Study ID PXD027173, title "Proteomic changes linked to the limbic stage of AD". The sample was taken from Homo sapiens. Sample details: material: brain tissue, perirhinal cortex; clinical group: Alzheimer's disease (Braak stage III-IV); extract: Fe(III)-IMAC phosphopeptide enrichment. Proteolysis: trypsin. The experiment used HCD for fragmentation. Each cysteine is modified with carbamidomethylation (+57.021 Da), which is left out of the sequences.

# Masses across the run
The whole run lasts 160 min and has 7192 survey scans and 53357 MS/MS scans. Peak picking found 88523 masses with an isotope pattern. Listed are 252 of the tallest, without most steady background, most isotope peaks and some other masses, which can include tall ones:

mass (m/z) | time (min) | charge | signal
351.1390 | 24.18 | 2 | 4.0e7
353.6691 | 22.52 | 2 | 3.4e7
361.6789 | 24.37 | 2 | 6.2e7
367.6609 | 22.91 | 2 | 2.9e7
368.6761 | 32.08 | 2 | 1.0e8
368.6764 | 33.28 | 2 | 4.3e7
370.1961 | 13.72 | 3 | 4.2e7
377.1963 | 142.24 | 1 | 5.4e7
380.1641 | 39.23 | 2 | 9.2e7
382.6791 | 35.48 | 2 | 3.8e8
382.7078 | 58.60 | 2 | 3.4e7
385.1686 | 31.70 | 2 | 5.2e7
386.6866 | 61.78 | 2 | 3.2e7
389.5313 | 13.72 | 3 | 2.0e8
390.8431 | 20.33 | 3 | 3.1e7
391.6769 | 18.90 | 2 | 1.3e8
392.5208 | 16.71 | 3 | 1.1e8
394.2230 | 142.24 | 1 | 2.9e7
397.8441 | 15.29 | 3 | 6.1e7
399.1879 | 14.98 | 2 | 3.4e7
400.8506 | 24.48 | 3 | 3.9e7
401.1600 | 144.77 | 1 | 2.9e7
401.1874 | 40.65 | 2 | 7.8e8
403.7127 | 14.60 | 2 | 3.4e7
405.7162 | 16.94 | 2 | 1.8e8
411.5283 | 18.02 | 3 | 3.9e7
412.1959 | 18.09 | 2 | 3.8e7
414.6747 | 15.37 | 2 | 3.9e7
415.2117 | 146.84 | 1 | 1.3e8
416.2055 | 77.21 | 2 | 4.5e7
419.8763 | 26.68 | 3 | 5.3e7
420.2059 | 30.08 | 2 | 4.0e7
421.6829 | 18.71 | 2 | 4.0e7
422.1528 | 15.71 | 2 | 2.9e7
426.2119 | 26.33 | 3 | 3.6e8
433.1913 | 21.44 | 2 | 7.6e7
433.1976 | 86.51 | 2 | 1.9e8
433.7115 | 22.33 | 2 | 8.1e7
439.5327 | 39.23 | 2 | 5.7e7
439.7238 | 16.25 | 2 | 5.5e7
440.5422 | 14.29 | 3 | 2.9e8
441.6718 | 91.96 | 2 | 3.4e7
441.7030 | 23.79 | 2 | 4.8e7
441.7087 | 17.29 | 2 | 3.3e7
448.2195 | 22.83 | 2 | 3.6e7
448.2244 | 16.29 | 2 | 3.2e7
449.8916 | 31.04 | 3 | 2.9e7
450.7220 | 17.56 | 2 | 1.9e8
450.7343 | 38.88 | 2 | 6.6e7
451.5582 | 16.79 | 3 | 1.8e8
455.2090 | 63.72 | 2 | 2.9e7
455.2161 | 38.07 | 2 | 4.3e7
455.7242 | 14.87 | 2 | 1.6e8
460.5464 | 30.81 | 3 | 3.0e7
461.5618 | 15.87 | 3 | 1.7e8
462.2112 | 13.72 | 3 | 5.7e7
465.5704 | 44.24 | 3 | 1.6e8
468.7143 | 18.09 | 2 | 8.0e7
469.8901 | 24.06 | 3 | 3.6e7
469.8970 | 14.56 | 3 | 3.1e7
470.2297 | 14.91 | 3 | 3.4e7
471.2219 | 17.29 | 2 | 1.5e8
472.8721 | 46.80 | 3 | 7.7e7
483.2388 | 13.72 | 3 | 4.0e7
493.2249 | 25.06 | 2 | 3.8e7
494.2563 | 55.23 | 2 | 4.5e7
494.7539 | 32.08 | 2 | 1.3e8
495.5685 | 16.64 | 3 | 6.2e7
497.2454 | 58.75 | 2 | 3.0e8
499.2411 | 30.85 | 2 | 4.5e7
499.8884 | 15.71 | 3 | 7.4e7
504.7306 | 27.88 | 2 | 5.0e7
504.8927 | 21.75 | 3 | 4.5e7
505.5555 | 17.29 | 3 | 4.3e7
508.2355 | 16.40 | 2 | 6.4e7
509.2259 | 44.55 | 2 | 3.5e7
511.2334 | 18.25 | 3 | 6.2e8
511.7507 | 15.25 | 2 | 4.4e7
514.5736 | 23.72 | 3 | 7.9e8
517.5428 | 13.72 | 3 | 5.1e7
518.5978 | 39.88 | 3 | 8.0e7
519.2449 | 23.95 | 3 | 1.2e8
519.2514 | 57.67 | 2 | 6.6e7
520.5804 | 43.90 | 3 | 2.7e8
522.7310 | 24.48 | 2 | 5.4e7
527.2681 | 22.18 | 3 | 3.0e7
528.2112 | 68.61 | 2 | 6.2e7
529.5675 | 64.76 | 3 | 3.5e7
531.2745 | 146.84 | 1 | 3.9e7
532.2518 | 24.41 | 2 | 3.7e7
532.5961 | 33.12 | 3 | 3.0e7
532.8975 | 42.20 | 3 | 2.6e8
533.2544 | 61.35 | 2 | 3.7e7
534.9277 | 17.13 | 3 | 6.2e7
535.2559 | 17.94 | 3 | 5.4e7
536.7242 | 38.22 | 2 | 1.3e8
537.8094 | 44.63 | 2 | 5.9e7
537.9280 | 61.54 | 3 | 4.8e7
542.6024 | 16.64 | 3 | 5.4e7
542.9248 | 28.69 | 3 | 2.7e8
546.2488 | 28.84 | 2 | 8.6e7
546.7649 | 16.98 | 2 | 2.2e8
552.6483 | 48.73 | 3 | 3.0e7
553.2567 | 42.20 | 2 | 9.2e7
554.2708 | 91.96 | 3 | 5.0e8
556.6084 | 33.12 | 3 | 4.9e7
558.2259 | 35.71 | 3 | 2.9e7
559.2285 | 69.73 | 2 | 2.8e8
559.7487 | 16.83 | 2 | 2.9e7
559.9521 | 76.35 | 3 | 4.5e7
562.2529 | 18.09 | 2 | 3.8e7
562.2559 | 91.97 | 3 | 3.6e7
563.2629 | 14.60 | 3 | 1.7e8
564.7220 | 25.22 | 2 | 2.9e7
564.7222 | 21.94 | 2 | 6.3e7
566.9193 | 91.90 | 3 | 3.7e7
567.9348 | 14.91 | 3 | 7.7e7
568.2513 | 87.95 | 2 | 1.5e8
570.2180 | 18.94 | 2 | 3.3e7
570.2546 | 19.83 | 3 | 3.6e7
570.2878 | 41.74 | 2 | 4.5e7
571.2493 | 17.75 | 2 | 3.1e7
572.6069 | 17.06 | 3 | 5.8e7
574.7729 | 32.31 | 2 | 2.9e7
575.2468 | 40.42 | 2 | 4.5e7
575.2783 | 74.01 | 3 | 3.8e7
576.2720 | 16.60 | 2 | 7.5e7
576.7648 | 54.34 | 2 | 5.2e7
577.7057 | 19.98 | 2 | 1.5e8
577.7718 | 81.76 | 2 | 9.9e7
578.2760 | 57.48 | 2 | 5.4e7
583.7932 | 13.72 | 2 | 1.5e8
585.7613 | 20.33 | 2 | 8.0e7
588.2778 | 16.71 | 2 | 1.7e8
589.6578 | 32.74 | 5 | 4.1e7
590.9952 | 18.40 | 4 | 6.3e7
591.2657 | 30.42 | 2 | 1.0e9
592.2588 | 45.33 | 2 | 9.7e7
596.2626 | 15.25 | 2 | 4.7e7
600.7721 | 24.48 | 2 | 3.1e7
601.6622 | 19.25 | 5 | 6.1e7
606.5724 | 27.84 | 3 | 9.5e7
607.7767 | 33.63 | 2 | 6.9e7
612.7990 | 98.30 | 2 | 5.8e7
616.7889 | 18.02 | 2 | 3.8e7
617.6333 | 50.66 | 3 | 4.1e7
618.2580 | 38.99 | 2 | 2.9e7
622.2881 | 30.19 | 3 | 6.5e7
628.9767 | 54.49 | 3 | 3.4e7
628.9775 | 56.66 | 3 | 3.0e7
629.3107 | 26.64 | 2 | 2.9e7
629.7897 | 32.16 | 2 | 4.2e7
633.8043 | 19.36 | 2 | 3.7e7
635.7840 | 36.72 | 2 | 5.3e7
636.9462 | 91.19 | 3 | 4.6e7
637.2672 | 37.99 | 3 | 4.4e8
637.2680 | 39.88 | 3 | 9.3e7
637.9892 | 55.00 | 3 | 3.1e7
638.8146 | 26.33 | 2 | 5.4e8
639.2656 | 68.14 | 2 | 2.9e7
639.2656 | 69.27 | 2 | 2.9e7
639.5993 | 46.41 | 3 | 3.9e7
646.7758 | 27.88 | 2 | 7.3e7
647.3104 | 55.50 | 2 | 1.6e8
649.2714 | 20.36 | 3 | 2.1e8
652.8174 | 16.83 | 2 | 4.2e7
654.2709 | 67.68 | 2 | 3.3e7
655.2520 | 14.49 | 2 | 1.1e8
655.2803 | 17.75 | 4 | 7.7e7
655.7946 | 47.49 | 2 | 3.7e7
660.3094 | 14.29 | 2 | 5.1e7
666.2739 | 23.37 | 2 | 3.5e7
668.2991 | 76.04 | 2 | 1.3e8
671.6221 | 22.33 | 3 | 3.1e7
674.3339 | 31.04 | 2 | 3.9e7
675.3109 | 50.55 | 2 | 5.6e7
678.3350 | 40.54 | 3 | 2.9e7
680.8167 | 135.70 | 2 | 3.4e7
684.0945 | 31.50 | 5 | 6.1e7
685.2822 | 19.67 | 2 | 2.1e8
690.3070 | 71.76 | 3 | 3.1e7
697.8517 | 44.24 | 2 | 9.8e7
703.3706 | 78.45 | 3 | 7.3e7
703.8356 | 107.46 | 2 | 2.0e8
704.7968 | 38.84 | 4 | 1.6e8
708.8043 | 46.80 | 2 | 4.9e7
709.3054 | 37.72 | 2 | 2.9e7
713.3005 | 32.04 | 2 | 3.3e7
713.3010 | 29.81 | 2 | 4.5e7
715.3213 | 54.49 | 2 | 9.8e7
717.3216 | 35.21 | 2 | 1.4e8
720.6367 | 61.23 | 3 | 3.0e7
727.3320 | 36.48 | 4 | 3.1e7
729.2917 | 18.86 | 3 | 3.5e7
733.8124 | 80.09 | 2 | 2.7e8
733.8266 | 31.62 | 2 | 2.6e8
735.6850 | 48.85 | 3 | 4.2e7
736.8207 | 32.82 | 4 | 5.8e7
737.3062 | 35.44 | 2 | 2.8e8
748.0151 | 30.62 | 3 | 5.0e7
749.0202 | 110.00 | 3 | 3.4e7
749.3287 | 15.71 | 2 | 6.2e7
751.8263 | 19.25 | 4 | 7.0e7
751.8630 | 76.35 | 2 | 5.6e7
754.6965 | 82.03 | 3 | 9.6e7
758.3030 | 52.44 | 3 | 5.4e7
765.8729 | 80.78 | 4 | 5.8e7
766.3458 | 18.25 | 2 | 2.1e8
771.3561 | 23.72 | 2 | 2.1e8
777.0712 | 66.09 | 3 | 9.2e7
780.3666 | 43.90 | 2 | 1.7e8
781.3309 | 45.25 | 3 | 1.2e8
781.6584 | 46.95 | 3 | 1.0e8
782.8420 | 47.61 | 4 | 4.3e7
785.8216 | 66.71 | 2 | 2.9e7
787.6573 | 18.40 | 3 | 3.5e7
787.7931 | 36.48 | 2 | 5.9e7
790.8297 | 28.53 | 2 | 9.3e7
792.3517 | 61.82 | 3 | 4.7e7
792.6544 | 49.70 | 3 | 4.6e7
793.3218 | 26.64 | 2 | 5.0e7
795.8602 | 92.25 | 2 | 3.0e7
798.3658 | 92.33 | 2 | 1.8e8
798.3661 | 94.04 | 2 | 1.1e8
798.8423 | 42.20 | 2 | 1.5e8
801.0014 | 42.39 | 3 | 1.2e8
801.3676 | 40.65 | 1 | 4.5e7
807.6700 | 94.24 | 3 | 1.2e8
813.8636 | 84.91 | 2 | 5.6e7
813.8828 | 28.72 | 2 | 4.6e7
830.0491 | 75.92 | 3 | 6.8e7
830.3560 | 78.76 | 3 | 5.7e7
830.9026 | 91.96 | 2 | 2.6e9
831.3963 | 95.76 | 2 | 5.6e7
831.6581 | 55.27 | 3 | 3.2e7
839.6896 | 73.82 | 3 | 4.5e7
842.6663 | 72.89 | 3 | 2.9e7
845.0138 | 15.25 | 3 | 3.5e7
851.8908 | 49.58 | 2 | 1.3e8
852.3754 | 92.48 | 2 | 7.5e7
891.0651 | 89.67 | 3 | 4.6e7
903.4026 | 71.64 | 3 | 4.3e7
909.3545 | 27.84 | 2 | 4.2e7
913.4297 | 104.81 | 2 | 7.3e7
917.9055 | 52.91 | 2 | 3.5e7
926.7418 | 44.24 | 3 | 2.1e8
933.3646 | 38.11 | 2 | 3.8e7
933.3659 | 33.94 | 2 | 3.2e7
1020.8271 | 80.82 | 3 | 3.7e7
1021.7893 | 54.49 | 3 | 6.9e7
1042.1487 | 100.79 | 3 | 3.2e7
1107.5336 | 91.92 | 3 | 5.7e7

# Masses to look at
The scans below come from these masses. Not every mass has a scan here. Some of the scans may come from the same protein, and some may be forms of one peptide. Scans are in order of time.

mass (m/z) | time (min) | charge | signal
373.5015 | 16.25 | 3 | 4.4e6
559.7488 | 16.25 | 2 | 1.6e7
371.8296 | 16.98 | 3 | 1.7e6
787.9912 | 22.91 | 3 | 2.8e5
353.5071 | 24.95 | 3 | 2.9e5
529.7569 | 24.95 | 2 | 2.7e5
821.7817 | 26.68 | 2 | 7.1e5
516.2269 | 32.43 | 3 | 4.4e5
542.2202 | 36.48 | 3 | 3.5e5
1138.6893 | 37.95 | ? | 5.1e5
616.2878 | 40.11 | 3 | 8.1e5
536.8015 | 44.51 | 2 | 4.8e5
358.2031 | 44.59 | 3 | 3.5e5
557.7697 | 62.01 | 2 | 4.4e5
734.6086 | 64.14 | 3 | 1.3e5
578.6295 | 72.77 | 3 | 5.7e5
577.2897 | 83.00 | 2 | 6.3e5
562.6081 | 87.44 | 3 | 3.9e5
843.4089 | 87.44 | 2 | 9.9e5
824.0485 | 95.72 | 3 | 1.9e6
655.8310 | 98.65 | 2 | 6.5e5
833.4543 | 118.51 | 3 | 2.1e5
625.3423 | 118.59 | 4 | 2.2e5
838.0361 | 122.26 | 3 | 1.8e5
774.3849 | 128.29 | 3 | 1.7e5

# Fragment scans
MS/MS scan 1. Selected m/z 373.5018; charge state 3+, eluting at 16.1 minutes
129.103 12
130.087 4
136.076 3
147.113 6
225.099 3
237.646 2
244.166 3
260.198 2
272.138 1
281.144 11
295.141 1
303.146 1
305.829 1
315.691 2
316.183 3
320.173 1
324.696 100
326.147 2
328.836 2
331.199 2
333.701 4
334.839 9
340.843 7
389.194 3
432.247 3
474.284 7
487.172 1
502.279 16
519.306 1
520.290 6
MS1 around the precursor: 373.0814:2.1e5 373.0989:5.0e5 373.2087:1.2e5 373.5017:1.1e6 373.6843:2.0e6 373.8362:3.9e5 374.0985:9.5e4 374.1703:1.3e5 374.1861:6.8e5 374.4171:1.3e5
Ion assignments:
129.103  y1-H2O
340.843  p-H3PO4³⁺
147.113  y1
130.087  y1-NH3
244.166  y2
432.247  y4
225.099  b2
331.199  y3
326.147  b3
295.141  b6-H3PO4²⁺
Ranked matches: {"SHTPS[Phospho]PTSPK": "90%"}

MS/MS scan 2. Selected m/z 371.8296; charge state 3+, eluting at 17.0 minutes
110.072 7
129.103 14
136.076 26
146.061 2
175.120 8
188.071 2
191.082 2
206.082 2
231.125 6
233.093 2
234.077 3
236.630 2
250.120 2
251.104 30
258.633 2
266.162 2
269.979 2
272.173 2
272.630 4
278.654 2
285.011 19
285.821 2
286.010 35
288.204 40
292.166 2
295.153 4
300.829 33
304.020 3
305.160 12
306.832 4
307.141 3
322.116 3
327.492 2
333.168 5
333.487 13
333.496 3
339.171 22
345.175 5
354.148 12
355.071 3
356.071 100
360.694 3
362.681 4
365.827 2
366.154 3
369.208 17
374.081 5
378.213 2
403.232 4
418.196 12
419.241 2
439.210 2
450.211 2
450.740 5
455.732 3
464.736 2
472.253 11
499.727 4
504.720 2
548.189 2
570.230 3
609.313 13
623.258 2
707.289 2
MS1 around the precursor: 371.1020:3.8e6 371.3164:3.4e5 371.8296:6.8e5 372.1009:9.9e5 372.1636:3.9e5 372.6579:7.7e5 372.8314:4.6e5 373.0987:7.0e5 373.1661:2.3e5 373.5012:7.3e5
Ion assignments:
288.204  y2
251.104  a2
136.076  Imm-Y
339.171  p-H3PO4³⁺
369.208  y6-H3PO4²⁺
333.487  y7³⁺
609.313  y5-H3PO4
354.148  y5²⁺
418.196  y6²⁺
305.160  y5-H3PO4²⁺
472.253  y4-H3PO4
175.120  y1
110.072  Imm-H
450.740  y7-H3PO4²⁺
499.727  y7²⁺
403.232  y3
272.630  b4²⁺
307.141  b5-H3PO4²⁺
570.230  y4
366.154  p-NH3³⁺
292.166  internal YK
266.162  internal KH
236.630  y4-H3PO4²⁺
548.189  internal KHS[Phospho]D
365.827  p-H2O³⁺
707.289  y5
Ranked matches: {"DYKHS[Phospho]DLR": "99%"}

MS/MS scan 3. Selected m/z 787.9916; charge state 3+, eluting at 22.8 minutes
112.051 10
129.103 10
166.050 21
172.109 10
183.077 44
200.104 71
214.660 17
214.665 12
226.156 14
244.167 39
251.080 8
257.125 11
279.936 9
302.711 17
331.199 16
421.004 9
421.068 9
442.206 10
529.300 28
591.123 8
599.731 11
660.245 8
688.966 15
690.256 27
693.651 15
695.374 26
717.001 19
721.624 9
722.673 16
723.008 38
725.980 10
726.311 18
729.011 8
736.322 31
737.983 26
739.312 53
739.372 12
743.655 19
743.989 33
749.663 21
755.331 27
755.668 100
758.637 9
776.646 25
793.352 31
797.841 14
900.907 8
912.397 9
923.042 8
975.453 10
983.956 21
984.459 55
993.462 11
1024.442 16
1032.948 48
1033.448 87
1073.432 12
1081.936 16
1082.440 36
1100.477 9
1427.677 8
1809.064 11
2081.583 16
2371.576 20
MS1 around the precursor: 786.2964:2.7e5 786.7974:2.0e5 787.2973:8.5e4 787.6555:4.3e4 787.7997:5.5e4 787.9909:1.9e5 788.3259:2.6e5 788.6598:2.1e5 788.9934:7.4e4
Ion assignments:
1033.448  y19-H3PO4²⁺ isotope
200.104  b2
1032.948  y19-H3PO4²⁺
183.077  b2-NH3
244.167  y2
1082.440  y19²⁺ isotope
736.322  b14-H3PO4²⁺
793.352  y7
529.300  y5
755.331  p-H3PO4³⁺
695.374  y7-H3PO4
1081.936  y19²⁺
331.199  y3
226.156  y2-H2O
1073.432  y19-NH3²⁺
257.125  b3
599.731  y10²⁺
442.206  b5
172.109  a2
129.103  y1-H2O
721.624  y19³⁺
1100.477  y10-H3PO4
Ranked matches: {"AQGGQTQS[Phospho]PTKSHT[Phospho]PS[Phospho]PTSPK": "35%", "AQGGQTQS[Phospho]PTKS[Phospho]HTPS[Phospho]PTSPK": "30%", "AQGGQTQSPT[Phospho]KSHT[Phospho]PS[Phospho]PTSPK": "10%"}
The doubt is over which residue is modified.

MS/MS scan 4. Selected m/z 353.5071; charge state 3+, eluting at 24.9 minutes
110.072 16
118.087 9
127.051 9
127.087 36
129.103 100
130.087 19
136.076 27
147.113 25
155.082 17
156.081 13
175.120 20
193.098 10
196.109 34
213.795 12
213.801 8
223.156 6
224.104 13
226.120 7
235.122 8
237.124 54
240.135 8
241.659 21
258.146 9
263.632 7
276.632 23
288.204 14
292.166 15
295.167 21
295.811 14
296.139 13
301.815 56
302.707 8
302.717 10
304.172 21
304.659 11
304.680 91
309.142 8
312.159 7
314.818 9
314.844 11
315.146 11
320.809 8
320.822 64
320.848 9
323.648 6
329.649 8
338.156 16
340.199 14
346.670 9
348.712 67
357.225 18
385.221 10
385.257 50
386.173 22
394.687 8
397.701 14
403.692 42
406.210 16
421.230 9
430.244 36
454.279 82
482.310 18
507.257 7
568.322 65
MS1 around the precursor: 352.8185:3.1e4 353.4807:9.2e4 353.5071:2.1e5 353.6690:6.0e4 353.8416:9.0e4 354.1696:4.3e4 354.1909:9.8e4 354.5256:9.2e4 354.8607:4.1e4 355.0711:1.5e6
Ion assignments:
454.279  y4-H3PO4
348.712  y6-H3PO4²⁺
568.322  y5-H3PO4
237.124  a2
430.244  y7-H3PO4²⁺
136.076  Imm-Y
276.632  y4²⁺
175.120  y1
357.225  y3-H3PO4
406.210  internal YKN
288.204  y2
397.701  y6²⁺
340.199  internal KNP
320.848  p-H3PO4³⁺
507.257  b4
Ranked matches: {"TYKNPS[Phospho]LR": "99%"}

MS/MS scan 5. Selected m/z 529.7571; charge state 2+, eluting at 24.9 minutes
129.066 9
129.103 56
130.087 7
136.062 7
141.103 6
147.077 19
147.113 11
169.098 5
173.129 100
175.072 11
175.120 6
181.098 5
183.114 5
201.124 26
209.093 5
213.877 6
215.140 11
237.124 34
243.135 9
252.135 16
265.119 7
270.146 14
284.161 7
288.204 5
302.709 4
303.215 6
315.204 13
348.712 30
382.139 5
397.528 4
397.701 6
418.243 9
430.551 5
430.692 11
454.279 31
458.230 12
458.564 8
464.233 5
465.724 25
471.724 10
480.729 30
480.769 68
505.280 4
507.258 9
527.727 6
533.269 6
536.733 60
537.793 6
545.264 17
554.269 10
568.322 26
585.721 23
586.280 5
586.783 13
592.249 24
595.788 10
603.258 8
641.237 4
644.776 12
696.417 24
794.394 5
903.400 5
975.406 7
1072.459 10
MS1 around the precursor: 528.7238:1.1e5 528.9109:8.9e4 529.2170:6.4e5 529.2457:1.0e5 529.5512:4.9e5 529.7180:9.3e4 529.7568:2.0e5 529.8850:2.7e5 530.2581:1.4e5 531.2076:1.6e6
The same neutral mass as scan 4, in a different charge state and at about the same time. The peaks in common include that scan's b4, y1, y2 and y6²⁺.
Ion assignments:
480.769  p-H3PO4²⁺
237.124  a2
454.279  y4-H3PO4
348.712  y6-H3PO4²⁺
568.322  y5-H3PO4
696.417  y6-H3PO4
507.258  b4
265.119  b2
175.120  y1
397.701  y6²⁺
794.394  y6
288.204  y2
Ranked matches: {"TYKNPS[Phospho]LR": "99%"}

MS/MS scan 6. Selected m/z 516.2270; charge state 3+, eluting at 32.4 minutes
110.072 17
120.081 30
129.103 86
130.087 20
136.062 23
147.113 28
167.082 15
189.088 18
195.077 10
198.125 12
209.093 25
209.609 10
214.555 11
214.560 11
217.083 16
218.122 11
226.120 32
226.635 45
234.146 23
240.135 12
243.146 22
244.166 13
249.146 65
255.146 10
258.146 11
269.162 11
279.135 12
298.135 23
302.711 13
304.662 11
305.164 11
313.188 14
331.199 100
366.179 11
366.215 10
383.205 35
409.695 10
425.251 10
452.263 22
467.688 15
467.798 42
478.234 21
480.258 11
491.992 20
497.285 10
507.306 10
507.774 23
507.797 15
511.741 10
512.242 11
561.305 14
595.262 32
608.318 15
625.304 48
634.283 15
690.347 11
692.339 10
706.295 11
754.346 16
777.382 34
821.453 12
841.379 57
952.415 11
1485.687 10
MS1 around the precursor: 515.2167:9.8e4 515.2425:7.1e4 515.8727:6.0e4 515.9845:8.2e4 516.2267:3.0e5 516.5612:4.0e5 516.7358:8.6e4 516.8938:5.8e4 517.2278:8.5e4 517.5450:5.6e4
Ion assignments:
331.199  y3
129.103  y1-H2O
841.379  y7
625.304  y5
383.205  b4-H3PO4
777.382  y7-CH4SO
226.120  b2-NH3
120.081  Imm-F
147.113  y1
234.146  y2
243.146  b2
478.234  y4
130.087  y1-NH3
754.346  y6
608.318  b6-H3PO4
561.305  y5-CH4SO
313.188  y3-H2O
952.415  y8-NH3
690.347  y6-CH4SO
480.258  b5-H3PO4
304.662  b6-H3PO4²⁺
706.295  b6
Ranked matches: {"NKAS[Phospho]PQSEFM[Oxidation]PSK": "99%"}

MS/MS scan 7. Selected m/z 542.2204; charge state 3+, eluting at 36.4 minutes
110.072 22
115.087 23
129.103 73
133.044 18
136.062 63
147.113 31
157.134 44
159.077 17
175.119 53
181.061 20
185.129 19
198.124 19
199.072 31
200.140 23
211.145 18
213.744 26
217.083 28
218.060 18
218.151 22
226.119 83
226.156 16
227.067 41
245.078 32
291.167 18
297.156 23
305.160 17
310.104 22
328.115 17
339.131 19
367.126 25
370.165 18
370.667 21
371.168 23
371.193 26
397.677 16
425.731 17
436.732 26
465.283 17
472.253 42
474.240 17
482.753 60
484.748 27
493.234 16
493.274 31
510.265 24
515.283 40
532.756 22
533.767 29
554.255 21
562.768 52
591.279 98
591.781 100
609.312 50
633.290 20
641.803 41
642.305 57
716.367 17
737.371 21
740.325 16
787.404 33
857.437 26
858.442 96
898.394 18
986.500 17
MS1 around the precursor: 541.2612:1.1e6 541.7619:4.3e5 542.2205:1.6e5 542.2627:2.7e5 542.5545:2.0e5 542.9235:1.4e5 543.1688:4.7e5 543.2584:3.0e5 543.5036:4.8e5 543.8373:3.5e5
Ion assignments:
591.781  y10-H3PO4²⁺ isotope
591.279  y10-H3PO4²⁺
482.753  y8-H3PO4²⁺
642.305  y11-H3PO4²⁺ isotope
175.119  y1
562.768  y9-H3PO4²⁺
609.312  y5-H3PO4
472.253  y4-H3PO4
227.067  b2-H2O
641.803  y11-H3PO4²⁺
245.078  b2
217.083  a2
110.072  Imm-H
737.371  y6-H3PO4
133.044  Imm-C(cam)
328.115  b3-H2O
305.160  y5-H3PO4²⁺
425.731  y7-H3PO4²⁺
Ranked matches: {"EDTGCNLQHIS[Phospho]DR": "99%"}

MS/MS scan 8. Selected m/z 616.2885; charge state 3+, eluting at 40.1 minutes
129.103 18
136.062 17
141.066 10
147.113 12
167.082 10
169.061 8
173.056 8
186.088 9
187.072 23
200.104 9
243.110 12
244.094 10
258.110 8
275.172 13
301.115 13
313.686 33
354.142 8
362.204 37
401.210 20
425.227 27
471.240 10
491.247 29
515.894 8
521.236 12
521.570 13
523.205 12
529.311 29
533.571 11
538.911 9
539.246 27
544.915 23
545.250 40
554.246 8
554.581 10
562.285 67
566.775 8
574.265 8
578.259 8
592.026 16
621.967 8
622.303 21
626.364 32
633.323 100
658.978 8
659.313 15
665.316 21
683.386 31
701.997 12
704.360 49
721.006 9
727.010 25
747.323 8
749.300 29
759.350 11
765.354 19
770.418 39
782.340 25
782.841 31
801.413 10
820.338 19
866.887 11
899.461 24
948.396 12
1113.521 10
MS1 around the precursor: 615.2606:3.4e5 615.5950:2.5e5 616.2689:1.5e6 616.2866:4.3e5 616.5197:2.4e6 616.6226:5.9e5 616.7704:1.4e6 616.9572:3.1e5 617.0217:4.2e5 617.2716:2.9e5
Ion assignments:
770.418  y8
313.686  y6²⁺
626.364  y6
683.386  y7
529.311  y5
749.300  b6
425.227  b4-H3PO4
899.461  y9
820.338  b7
659.313  b13-H3PO4²⁺
948.396  b8
523.205  b4
Ranked matches: {"RNT[Phospho]APEAQESGPPSGLR": "99%"}

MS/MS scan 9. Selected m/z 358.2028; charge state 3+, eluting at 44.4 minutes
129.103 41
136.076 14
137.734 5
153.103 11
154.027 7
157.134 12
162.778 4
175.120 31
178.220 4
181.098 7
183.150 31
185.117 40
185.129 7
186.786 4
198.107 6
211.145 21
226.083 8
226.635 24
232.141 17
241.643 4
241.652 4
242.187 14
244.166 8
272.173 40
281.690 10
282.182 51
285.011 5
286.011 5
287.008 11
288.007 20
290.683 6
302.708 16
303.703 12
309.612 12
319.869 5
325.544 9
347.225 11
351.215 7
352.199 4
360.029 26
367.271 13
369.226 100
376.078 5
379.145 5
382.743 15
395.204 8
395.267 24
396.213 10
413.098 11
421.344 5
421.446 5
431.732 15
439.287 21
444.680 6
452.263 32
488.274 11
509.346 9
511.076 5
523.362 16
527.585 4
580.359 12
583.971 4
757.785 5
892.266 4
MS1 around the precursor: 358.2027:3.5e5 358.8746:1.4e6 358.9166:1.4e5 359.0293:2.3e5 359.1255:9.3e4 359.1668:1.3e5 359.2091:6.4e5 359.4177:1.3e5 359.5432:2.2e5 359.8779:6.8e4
Ion assignments:
369.226  y3
282.182  b3
185.117  y3²⁺
272.173  y2
452.263  y4-H3PO4
183.150  a2
175.120  y1
226.635  y4-H3PO4²⁺
395.267  b4
211.145  b2
439.287  y8-H3PO4²⁺
523.362  b5
382.743  y7-H3PO4²⁺
431.732  y7²⁺
242.187  internal LK
367.271  a4
580.359  y5-H3PO4
303.703  b6-H3PO4²⁺
157.134  internal LA-CO
347.225  y6-H3PO4²⁺
488.274  y8²⁺
396.213  y6²⁺
325.544  p-H3PO4³⁺
185.129  internal LA
351.215  y3-H2O
290.683  y5-H3PO4²⁺
352.199  p-H2O³⁺
Ranked matches: {"PLALKT[Phospho]PPR": "99%"}

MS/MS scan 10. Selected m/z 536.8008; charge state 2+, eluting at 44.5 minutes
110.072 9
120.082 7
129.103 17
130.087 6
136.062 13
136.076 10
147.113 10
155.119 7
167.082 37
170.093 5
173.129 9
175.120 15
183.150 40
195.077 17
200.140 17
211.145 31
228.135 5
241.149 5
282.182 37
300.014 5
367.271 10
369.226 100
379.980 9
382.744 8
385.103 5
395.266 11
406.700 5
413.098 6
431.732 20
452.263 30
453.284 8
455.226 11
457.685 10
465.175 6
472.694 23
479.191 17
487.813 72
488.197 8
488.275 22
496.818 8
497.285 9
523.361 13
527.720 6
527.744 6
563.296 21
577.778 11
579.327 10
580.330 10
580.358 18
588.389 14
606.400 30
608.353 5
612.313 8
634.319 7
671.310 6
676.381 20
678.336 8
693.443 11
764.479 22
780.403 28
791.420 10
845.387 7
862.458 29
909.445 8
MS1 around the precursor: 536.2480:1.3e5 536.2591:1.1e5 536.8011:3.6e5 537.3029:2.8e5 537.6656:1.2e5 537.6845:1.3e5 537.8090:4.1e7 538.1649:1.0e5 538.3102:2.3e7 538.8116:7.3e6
Same neutral mass as scan 9, in a different charge state and at about the same time. Shared peaks include scan 9's b2, b3, b4, b5, y1, y3, y7²⁺ and y8²⁺.
Ion assignments:
369.226  y3
487.813  p-H3PO4²⁺
183.150  a2
282.182  b3
211.145  b2
452.263  y4-H3PO4
606.400  b6-H3PO4
862.458  y7
488.275  y8²⁺
764.479  y7-H3PO4
431.732  y7²⁺
580.358  y5-H3PO4
175.120  y1
523.361  b5
693.443  y6-H3PO4
395.266  b4
791.420  y6
367.271  a4
382.744  y7-H3PO4²⁺
678.336  y5
Ranked matches: {"PLALKT[Phospho]PPR": "99%"}

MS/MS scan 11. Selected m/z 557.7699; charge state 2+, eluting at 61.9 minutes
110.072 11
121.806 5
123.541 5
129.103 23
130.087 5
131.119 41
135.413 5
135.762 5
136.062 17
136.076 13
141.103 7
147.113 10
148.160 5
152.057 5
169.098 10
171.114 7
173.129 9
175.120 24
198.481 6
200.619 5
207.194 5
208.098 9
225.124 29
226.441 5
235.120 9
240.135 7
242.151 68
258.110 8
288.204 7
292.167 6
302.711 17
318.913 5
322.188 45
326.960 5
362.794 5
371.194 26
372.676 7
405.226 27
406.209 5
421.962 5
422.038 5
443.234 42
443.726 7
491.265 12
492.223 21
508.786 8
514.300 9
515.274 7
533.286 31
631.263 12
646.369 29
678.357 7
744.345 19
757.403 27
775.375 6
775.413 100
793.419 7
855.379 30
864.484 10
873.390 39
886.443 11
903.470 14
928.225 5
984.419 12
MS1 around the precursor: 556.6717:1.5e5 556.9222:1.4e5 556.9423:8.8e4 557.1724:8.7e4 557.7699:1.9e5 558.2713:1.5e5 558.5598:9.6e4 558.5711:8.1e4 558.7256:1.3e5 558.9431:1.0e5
Ion assignments:
775.413  y6-H3PO4
242.151  b2
322.188  y2
873.390  y6
533.286  y4-H3PO4
855.379  y6-H2O
225.124  b2-NH3
646.369  y5-H3PO4
405.226  y3-H3PO4
371.194  b3
175.120  y1
492.223  y7-H2O²⁺
744.345  y5
903.470  y7-H3PO4
631.263  y4
984.419  y7-NH3
258.110  internal QE
508.786  p-H3PO4²⁺
372.676  y5²⁺
Ranked matches: {"IQEIQT[Phospho]FR": "99%"}

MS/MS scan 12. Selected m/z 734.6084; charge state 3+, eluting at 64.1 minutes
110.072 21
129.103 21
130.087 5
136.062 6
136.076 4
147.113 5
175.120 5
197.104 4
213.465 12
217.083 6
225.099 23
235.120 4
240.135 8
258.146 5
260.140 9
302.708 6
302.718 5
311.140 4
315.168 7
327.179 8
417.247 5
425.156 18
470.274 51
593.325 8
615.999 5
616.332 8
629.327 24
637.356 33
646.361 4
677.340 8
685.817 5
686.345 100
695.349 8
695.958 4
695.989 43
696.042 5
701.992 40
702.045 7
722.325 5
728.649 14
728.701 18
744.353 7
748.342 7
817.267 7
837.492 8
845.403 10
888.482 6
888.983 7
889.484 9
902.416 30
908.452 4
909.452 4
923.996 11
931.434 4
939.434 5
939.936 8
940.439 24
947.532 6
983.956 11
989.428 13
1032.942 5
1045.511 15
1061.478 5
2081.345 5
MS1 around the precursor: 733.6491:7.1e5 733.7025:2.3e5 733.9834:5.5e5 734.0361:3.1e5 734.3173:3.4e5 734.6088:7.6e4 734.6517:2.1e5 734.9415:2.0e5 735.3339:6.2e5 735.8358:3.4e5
Ion assignments:
629.327  y6
129.103  y1-H2O
845.403  y8
744.353  y7
817.267  b7-H3PO4
315.168  y6²⁺
417.247  y4
130.087  y1-NH3
147.113  y1
1061.478  y10
Ranked matches: {"T[Phospho]WDDDSDPESETDPDAQAK": "50%", "TWDDDS[Phospho]DPESETDPDAQAK": "35%"}
The doubt is over which residue is modified.

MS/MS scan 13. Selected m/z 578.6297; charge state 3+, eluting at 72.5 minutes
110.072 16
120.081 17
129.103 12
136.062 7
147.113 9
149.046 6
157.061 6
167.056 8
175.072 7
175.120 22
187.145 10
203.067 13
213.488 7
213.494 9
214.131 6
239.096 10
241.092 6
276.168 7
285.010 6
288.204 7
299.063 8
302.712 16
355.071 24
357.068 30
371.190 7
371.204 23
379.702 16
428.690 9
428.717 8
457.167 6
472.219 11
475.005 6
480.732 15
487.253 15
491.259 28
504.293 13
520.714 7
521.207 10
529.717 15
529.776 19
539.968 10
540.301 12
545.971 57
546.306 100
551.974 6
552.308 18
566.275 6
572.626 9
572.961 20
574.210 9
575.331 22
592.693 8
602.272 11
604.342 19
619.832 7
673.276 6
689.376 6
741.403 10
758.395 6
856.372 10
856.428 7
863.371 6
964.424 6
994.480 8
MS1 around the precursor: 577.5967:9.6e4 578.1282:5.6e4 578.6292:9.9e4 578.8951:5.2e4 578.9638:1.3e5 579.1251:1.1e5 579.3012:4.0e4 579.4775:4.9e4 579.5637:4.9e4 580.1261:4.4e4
Ion assignments:
546.306  p-H3PO4³⁺ isotope
545.971  p-H3PO4³⁺
491.259  y4
371.204  y6²⁺
175.120  y1
604.342  y5
110.072  Imm-H
741.403  y6
572.626  p-H2O³⁺
428.717  y7²⁺
856.428  y7
276.168  y2
214.131  b2
Ranked matches: {"RGSGT[Phospho]LLLDHISQTR": "50%", "RGS[Phospho]GTLLLDHISQTR": "45%"}
The doubt is over which residue is modified.

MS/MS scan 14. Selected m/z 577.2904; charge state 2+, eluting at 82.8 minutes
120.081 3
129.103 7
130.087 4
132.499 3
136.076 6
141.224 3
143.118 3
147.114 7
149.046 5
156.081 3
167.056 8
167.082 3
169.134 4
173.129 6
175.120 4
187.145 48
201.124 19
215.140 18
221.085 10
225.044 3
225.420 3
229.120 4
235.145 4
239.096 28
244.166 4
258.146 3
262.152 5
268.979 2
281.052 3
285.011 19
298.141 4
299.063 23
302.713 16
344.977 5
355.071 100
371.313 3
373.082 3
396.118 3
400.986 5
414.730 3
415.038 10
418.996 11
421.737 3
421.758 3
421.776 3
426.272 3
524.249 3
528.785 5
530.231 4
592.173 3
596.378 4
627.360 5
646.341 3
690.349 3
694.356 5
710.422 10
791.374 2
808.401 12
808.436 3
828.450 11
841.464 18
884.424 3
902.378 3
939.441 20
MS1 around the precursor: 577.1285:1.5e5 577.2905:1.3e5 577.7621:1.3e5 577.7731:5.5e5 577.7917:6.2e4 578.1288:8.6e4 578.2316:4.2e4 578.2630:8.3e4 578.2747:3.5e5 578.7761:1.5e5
Ion assignments:
187.145  a2
939.441  y8
841.464  y8-H3PO4
215.140  b2
808.401  y7
710.422  y7-H3PO4
147.114  y1
129.103  y1-H2O
694.356  y6
596.378  y6-H3PO4
130.087  y1-NH3
524.249  y4
426.272  y4-H3PO4
791.374  y7-NH3
Ranked matches: {"TLMNAVS[Phospho]PLK": "99%"}

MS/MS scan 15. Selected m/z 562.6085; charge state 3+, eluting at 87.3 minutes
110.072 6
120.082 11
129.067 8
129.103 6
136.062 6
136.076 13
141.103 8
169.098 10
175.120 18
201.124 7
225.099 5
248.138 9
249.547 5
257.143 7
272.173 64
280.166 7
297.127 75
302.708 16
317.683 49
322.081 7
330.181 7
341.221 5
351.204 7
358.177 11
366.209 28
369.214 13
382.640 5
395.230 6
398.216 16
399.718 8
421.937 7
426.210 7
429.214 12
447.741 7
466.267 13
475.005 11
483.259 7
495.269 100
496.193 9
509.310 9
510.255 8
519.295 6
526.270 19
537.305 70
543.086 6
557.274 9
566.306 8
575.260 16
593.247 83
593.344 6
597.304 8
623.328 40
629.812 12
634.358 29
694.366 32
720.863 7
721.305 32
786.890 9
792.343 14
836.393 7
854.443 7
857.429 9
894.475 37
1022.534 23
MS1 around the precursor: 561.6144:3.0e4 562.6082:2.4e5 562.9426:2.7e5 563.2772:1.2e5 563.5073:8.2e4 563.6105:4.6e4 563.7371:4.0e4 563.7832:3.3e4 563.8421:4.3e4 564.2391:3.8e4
Ion assignments:
495.269  y5-H3PO4
593.247  y5
297.127  y5²⁺
537.305  b6
272.173  y2
623.328  y7-H3PO4
894.475  b9
694.366  y8-H3PO4
721.305  y7
634.358  b7
1022.534  b11
526.270  y11-H3PO4²⁺
175.120  y1
398.216  y4-H3PO4
575.260  y11²⁺
792.343  y8
466.267  b5
136.076  Imm-Y
369.214  b4
429.214  y9-H3PO4²⁺
358.177  internal PPY
169.098  b2
248.138  y5-H3PO4²⁺
496.193  y4
509.310  a6
857.429  y9-H3PO4
557.274  internal PPYAGA
141.103  a2
597.304  internal PAPPYA
566.306  y6-H3PO4
129.067  internal AG
351.204  b4-H2O
201.124  internal SL
322.081  internal PGS[Phospho]
395.230  internal PSLP
519.295  b6-H2O
341.221  a4
Ranked matches: {"APSLPAPPYAGAPGS[Phospho]PR": "90%", "PASLPAPPYAGAPGS[Phospho]PR": "10%"}
These differ by one swap of neighbours.

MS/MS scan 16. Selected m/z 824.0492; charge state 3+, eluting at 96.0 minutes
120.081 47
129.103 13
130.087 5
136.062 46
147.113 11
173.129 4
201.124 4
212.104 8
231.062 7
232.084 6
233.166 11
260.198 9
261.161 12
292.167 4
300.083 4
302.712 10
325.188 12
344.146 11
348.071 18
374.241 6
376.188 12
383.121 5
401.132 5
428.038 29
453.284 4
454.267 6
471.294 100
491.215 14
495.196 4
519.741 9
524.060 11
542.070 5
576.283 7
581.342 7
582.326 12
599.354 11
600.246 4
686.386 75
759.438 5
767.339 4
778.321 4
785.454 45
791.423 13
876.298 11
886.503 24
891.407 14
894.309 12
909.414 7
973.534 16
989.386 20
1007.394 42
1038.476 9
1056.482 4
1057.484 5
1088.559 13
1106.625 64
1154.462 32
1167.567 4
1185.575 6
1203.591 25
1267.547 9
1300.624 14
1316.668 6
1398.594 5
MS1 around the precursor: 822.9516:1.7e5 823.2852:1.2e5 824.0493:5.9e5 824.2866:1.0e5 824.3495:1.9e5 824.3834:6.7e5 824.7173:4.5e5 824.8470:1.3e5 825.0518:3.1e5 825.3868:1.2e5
Ion assignments:
471.294  y4
686.386  y6
120.081  Imm-F
785.454  y7
1007.394  b8
1154.462  b9
1203.591  y11
886.503  y8
989.386  b8-H2O
973.534  y9
491.215  internal FLDD
129.103  y1-H2O
1088.559  y10
325.188  internal PNL
376.188  internal FLD
582.326  y5-NH3
261.161  internal IF
894.309  b7
147.113  y1
233.166  internal IF-CO
876.298  b7-H2O
344.146  internal LDD
599.354  y5
1267.547  b10
260.198  y2
212.104  internal PN
231.062  internal DD
909.414  b8-H3PO4
1316.668  y12
374.241  y3
1185.575  y11-H2O
454.267  y4-NH3
130.087  y1-NH3
1057.484  b9-H3PO4 isotope
1056.482  b9-H3PO4
292.167  b2
495.196  b8-H2O²⁺
453.284  y4-H2O
173.129  internal TV-CO
201.124  internal TV
Ranked matches: {"KYS[Phospho]SCSTIFLDDSTVSQPNLK": "45%", "KYSS[Phospho]CSTIFLDDSTVSQPNLK": "40%", "KYSSCS[Phospho]TIFLDDSTVSQPNLK": "10%"}
The doubt is over which residue is modified.

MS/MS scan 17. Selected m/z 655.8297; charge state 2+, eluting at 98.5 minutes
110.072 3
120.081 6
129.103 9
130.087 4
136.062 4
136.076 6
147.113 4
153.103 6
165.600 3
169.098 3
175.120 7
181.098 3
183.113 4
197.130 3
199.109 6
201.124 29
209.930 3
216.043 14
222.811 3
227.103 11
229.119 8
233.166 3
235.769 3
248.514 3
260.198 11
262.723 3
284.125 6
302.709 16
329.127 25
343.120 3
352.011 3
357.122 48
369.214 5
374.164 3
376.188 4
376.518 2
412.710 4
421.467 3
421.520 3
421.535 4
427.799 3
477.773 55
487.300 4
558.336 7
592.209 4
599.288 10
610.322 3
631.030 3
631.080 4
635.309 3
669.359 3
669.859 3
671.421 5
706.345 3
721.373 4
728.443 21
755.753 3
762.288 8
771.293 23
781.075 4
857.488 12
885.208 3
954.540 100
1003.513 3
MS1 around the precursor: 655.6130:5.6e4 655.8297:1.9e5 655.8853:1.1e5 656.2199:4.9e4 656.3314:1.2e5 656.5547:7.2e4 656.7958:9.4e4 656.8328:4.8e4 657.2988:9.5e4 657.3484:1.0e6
Ion assignments:
954.540  y9
477.773  y9²⁺
357.122  b2
329.127  a2
728.443  y7
216.043  Imm-Y(ph)
857.488  y8
227.103  internal PE
599.288  y10²⁺
558.336  y5
175.120  y1
199.109  internal PE-CO
136.076  Imm-Y
284.125  internal PEG
671.421  y6
487.300  y4
Ranked matches: {"LY[Phospho]PEGLAQLAR": "99%"}

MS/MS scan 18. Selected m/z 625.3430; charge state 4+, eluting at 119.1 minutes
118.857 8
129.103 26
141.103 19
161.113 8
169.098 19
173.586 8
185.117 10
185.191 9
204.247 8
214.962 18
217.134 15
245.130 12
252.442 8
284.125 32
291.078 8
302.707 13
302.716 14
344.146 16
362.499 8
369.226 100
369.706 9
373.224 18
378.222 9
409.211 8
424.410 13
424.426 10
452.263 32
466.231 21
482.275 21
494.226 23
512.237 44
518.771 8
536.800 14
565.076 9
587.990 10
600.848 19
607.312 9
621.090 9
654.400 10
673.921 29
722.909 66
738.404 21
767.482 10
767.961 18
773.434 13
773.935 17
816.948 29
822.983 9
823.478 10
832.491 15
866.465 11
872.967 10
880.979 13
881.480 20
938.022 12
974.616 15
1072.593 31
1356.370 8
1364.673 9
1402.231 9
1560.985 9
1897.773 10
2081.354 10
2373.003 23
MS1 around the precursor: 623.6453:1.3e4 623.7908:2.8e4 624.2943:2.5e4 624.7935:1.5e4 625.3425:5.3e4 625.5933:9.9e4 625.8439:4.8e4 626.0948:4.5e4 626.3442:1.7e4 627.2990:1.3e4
Ion assignments:
369.226  y3
722.909  y12²⁺
512.237  b5
284.125  b3
452.263  y4-H3PO4
1072.593  y9
816.948  y14²⁺
673.921  y12-H3PO4²⁺
494.226  b5-H2O
738.404  b7
482.275  y12³⁺
881.480  y15²⁺ isotope
141.103  a2
169.098  b2
600.848  y10²⁺
373.224  internal PFK
767.961  y14-H3PO4²⁺
773.935  y13²⁺ isotope
344.146  internal DLD
974.616  y9-H3PO4
217.134  internal PF-CO
536.800  y9²⁺
880.979  y15²⁺
773.434  y13²⁺
245.130  internal PF
866.465  b8
654.400  internal PFKPLA
185.117  y3²⁺
607.312  b6-H2O
621.090  p-NH3⁴⁺
Ranked matches: {"PADLDLIQSTPFKPLALKT[Phospho]PPR": "99%"}

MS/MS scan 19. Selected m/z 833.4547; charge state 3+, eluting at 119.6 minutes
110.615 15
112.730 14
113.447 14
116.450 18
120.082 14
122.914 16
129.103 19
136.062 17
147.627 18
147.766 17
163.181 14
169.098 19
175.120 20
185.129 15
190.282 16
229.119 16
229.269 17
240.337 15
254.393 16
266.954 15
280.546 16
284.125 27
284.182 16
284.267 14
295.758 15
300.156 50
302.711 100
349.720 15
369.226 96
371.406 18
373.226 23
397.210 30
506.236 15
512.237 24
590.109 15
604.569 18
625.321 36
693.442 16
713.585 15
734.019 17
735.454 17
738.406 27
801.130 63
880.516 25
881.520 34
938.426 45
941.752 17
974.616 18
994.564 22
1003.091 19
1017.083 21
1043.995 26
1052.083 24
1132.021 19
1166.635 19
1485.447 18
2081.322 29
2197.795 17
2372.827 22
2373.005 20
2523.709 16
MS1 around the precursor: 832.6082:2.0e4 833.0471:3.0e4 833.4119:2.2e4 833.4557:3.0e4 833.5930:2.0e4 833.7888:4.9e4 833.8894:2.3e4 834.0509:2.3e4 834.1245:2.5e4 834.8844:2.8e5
Same neutral mass as scan 18, at another charge. Recurring here: that scan's b2, b3, b5, b7 and y3.
Ion assignments:
369.226  y3
300.156  internal ADL
625.321  b6
397.210  b4
284.125  b3
738.406  b7
512.237  b5
373.226  internal PFK
175.120  y1
169.098  b2
974.616  y9-H3PO4
693.442  y6-H3PO4
120.082  Imm-F
Ranked matches: {"PADLDLIQSTPFKPLALKT[Phospho]PPR": "90%"}

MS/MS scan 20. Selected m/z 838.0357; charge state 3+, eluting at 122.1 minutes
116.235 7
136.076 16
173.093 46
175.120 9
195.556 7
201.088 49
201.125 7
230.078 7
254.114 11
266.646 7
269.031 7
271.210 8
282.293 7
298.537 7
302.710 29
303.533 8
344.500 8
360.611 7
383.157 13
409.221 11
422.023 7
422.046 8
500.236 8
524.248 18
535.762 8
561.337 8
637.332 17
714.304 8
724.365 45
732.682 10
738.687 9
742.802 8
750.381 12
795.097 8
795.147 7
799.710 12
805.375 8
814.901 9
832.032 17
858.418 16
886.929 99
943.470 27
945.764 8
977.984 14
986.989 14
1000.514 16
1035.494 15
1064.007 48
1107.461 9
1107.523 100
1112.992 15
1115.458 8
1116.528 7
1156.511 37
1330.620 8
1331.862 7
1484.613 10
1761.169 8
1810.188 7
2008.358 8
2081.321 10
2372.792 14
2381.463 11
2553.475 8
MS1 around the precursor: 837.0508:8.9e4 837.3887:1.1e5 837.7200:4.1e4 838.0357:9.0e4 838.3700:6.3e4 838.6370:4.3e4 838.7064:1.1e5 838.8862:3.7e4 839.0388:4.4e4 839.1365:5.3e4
Ion assignments:
1107.523  y20-H3PO4²⁺
886.929  y15²⁺
201.088  b2
1064.007  y19-H3PO4²⁺
173.093  a2
724.365  y6
1156.511  y20²⁺
943.470  y16²⁺
524.248  y4
637.332  y5
832.032  p-H2O³⁺
1000.514  y8
136.076  Imm-Y
858.418  y14²⁺
1112.992  y19²⁺
1035.494  y18-H3PO4²⁺
977.984  y17-H3PO4²⁺
750.381  y12²⁺
254.114  y4-NH3²⁺
409.221  y3
814.901  y13²⁺
175.120  y1
805.375  p-H3PO4³⁺
201.125  internal SI
Ranked matches: {"AESGDS[Phospho]LGSEDRDLLYSIDAYR": "99%"}

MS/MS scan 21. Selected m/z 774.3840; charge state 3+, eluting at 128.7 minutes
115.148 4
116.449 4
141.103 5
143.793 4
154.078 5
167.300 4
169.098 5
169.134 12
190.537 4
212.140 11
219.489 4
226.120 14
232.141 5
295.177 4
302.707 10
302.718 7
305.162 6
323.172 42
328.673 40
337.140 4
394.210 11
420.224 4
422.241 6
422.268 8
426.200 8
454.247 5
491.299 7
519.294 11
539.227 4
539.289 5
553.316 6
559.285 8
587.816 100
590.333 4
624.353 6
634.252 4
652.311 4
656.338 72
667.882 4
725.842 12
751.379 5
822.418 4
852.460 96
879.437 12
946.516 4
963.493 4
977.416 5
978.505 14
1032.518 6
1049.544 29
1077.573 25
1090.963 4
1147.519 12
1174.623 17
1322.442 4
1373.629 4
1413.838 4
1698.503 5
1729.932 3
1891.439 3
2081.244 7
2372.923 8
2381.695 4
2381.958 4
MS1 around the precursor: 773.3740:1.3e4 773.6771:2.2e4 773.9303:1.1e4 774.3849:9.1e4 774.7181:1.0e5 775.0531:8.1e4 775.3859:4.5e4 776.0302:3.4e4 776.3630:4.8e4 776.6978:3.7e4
Ion assignments:
587.816  y11²⁺
852.460  y8
656.338  y6
323.172  internal PPQ
328.673  y6²⁺
1049.544  b10-H3PO4
1077.573  y10
1174.623  y11
226.120  internal PQ
978.505  b9-H3PO4
879.437  b8-H3PO4
1147.519  b10
519.294  internal PPQPV
394.210  internal APPQ
559.285  y5
426.200  b4-H3PO4
624.353  internal PWGLVA
422.241  internal PQPV
553.316  internal PWGLV
232.141  y2
141.103  internal AP-CO
977.416  b8
454.247  internal PWGL
169.098  internal AP
539.289  y10²⁺
963.493  y9-NH3
420.224  internal PPQP
Ranked matches: {"LNS[Phospho]EPWGLVAPPQPVPPTEGR": "90%"}

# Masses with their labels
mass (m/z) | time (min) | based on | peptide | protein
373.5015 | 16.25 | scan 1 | SHTPS[Phospho]PTSPK | CAP2
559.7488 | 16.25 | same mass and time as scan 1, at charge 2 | SHTPS[Phospho]PTSPK | CAP2
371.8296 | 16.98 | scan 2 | DYKHS[Phospho]DLR | CAP2
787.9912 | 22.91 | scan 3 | AQGGQTQS[Phospho]PTKSHT[Phospho]PS[Phospho]PTSPK (only a guess) | CAP2, if the peptide is right
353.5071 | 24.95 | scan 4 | TYKNPS[Phospho]LR | CAP2
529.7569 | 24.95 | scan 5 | TYKNPS[Phospho]LR | CAP2
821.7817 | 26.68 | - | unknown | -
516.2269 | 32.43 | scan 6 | NKAS[Phospho]PQSEFM[Oxidation]PSK | ANLN
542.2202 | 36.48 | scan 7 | EDTGCNLQHIS[Phospho]DR | CCNY
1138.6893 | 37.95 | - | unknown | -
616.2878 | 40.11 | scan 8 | RNT[Phospho]APEAQESGPPSGLR | ANKRD34A
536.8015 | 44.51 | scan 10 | PLALKT[Phospho]PPR | MFF
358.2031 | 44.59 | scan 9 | PLALKT[Phospho]PPR | MFF
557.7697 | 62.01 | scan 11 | IQEIQT[Phospho]FR | CAP2
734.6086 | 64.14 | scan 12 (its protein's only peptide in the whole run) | T[Phospho]WDDDSDPESETDPDAQAK (site uncertain) | FBXW9 (rests on one peptide)
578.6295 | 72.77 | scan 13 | RGSGT[Phospho]LLLDHISQTR (site uncertain) | ANKRD34A
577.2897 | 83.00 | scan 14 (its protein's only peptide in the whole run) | TLMNAVS[Phospho]PLK | WASHC5 (rests on one peptide)
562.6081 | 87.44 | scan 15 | APSLPAPPYAGAPGS[Phospho]PR | ANKRD34A
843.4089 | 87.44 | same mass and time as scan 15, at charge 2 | APSLPAPPYAGAPGS[Phospho]PR | ANKRD34A
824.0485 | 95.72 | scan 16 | KYS[Phospho]SCSTIFLDDSTVSQPNLK (site uncertain) | CCNY
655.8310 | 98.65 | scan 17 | LY[Phospho]PEGLAQLAR | ATP6V0D1
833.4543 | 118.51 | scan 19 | PADLDLIQSTPFKPLALKT[Phospho]PPR | MFF
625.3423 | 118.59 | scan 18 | PADLDLIQSTPFKPLALKT[Phospho]PPR | MFF
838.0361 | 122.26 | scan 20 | AESGDS[Phospho]LGSEDRDLLYSIDAYR | ANLN
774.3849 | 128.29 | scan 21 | LNS[Phospho]EPWGLVAPPQPVPPTEGR | ANKRD34A

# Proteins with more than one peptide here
- Scans 1, 2, 4, 5 and 11: 4 peptides of Adenylyl cyclase-associated protein 2 (CAP2, P40123). These scans cover residues 114-121, 173-180, 286-293 and 305-314 of its 477 residues. Scan 3 may belong here too.
- Scans 6 and 20: 2 peptides of Anillin (ANLN, Q9NQW6). These scans cover residues 656-677 and 789-801 of its 1124 residues.
- Scans 7 and 16: 2 peptides of Cyclin-Y (CCNY, Q8ND76). These scans cover residues 35-47 and 97-117 of its 341 residues.
- Scans 8, 13, 15 and 21: 4 peptides of Ankyrin repeat domain-containing protein 34A (ANKRD34A, Q69YU3). These scans cover residues 245-265, 314-330, 407-421 and 447-463 of its 496 residues.
- Scans 9, 10, 18 and 19: 2 peptides of Mitochondrial fission factor (MFF, Q9GZY8). These scans cover residues 97-118 of its 342 residues.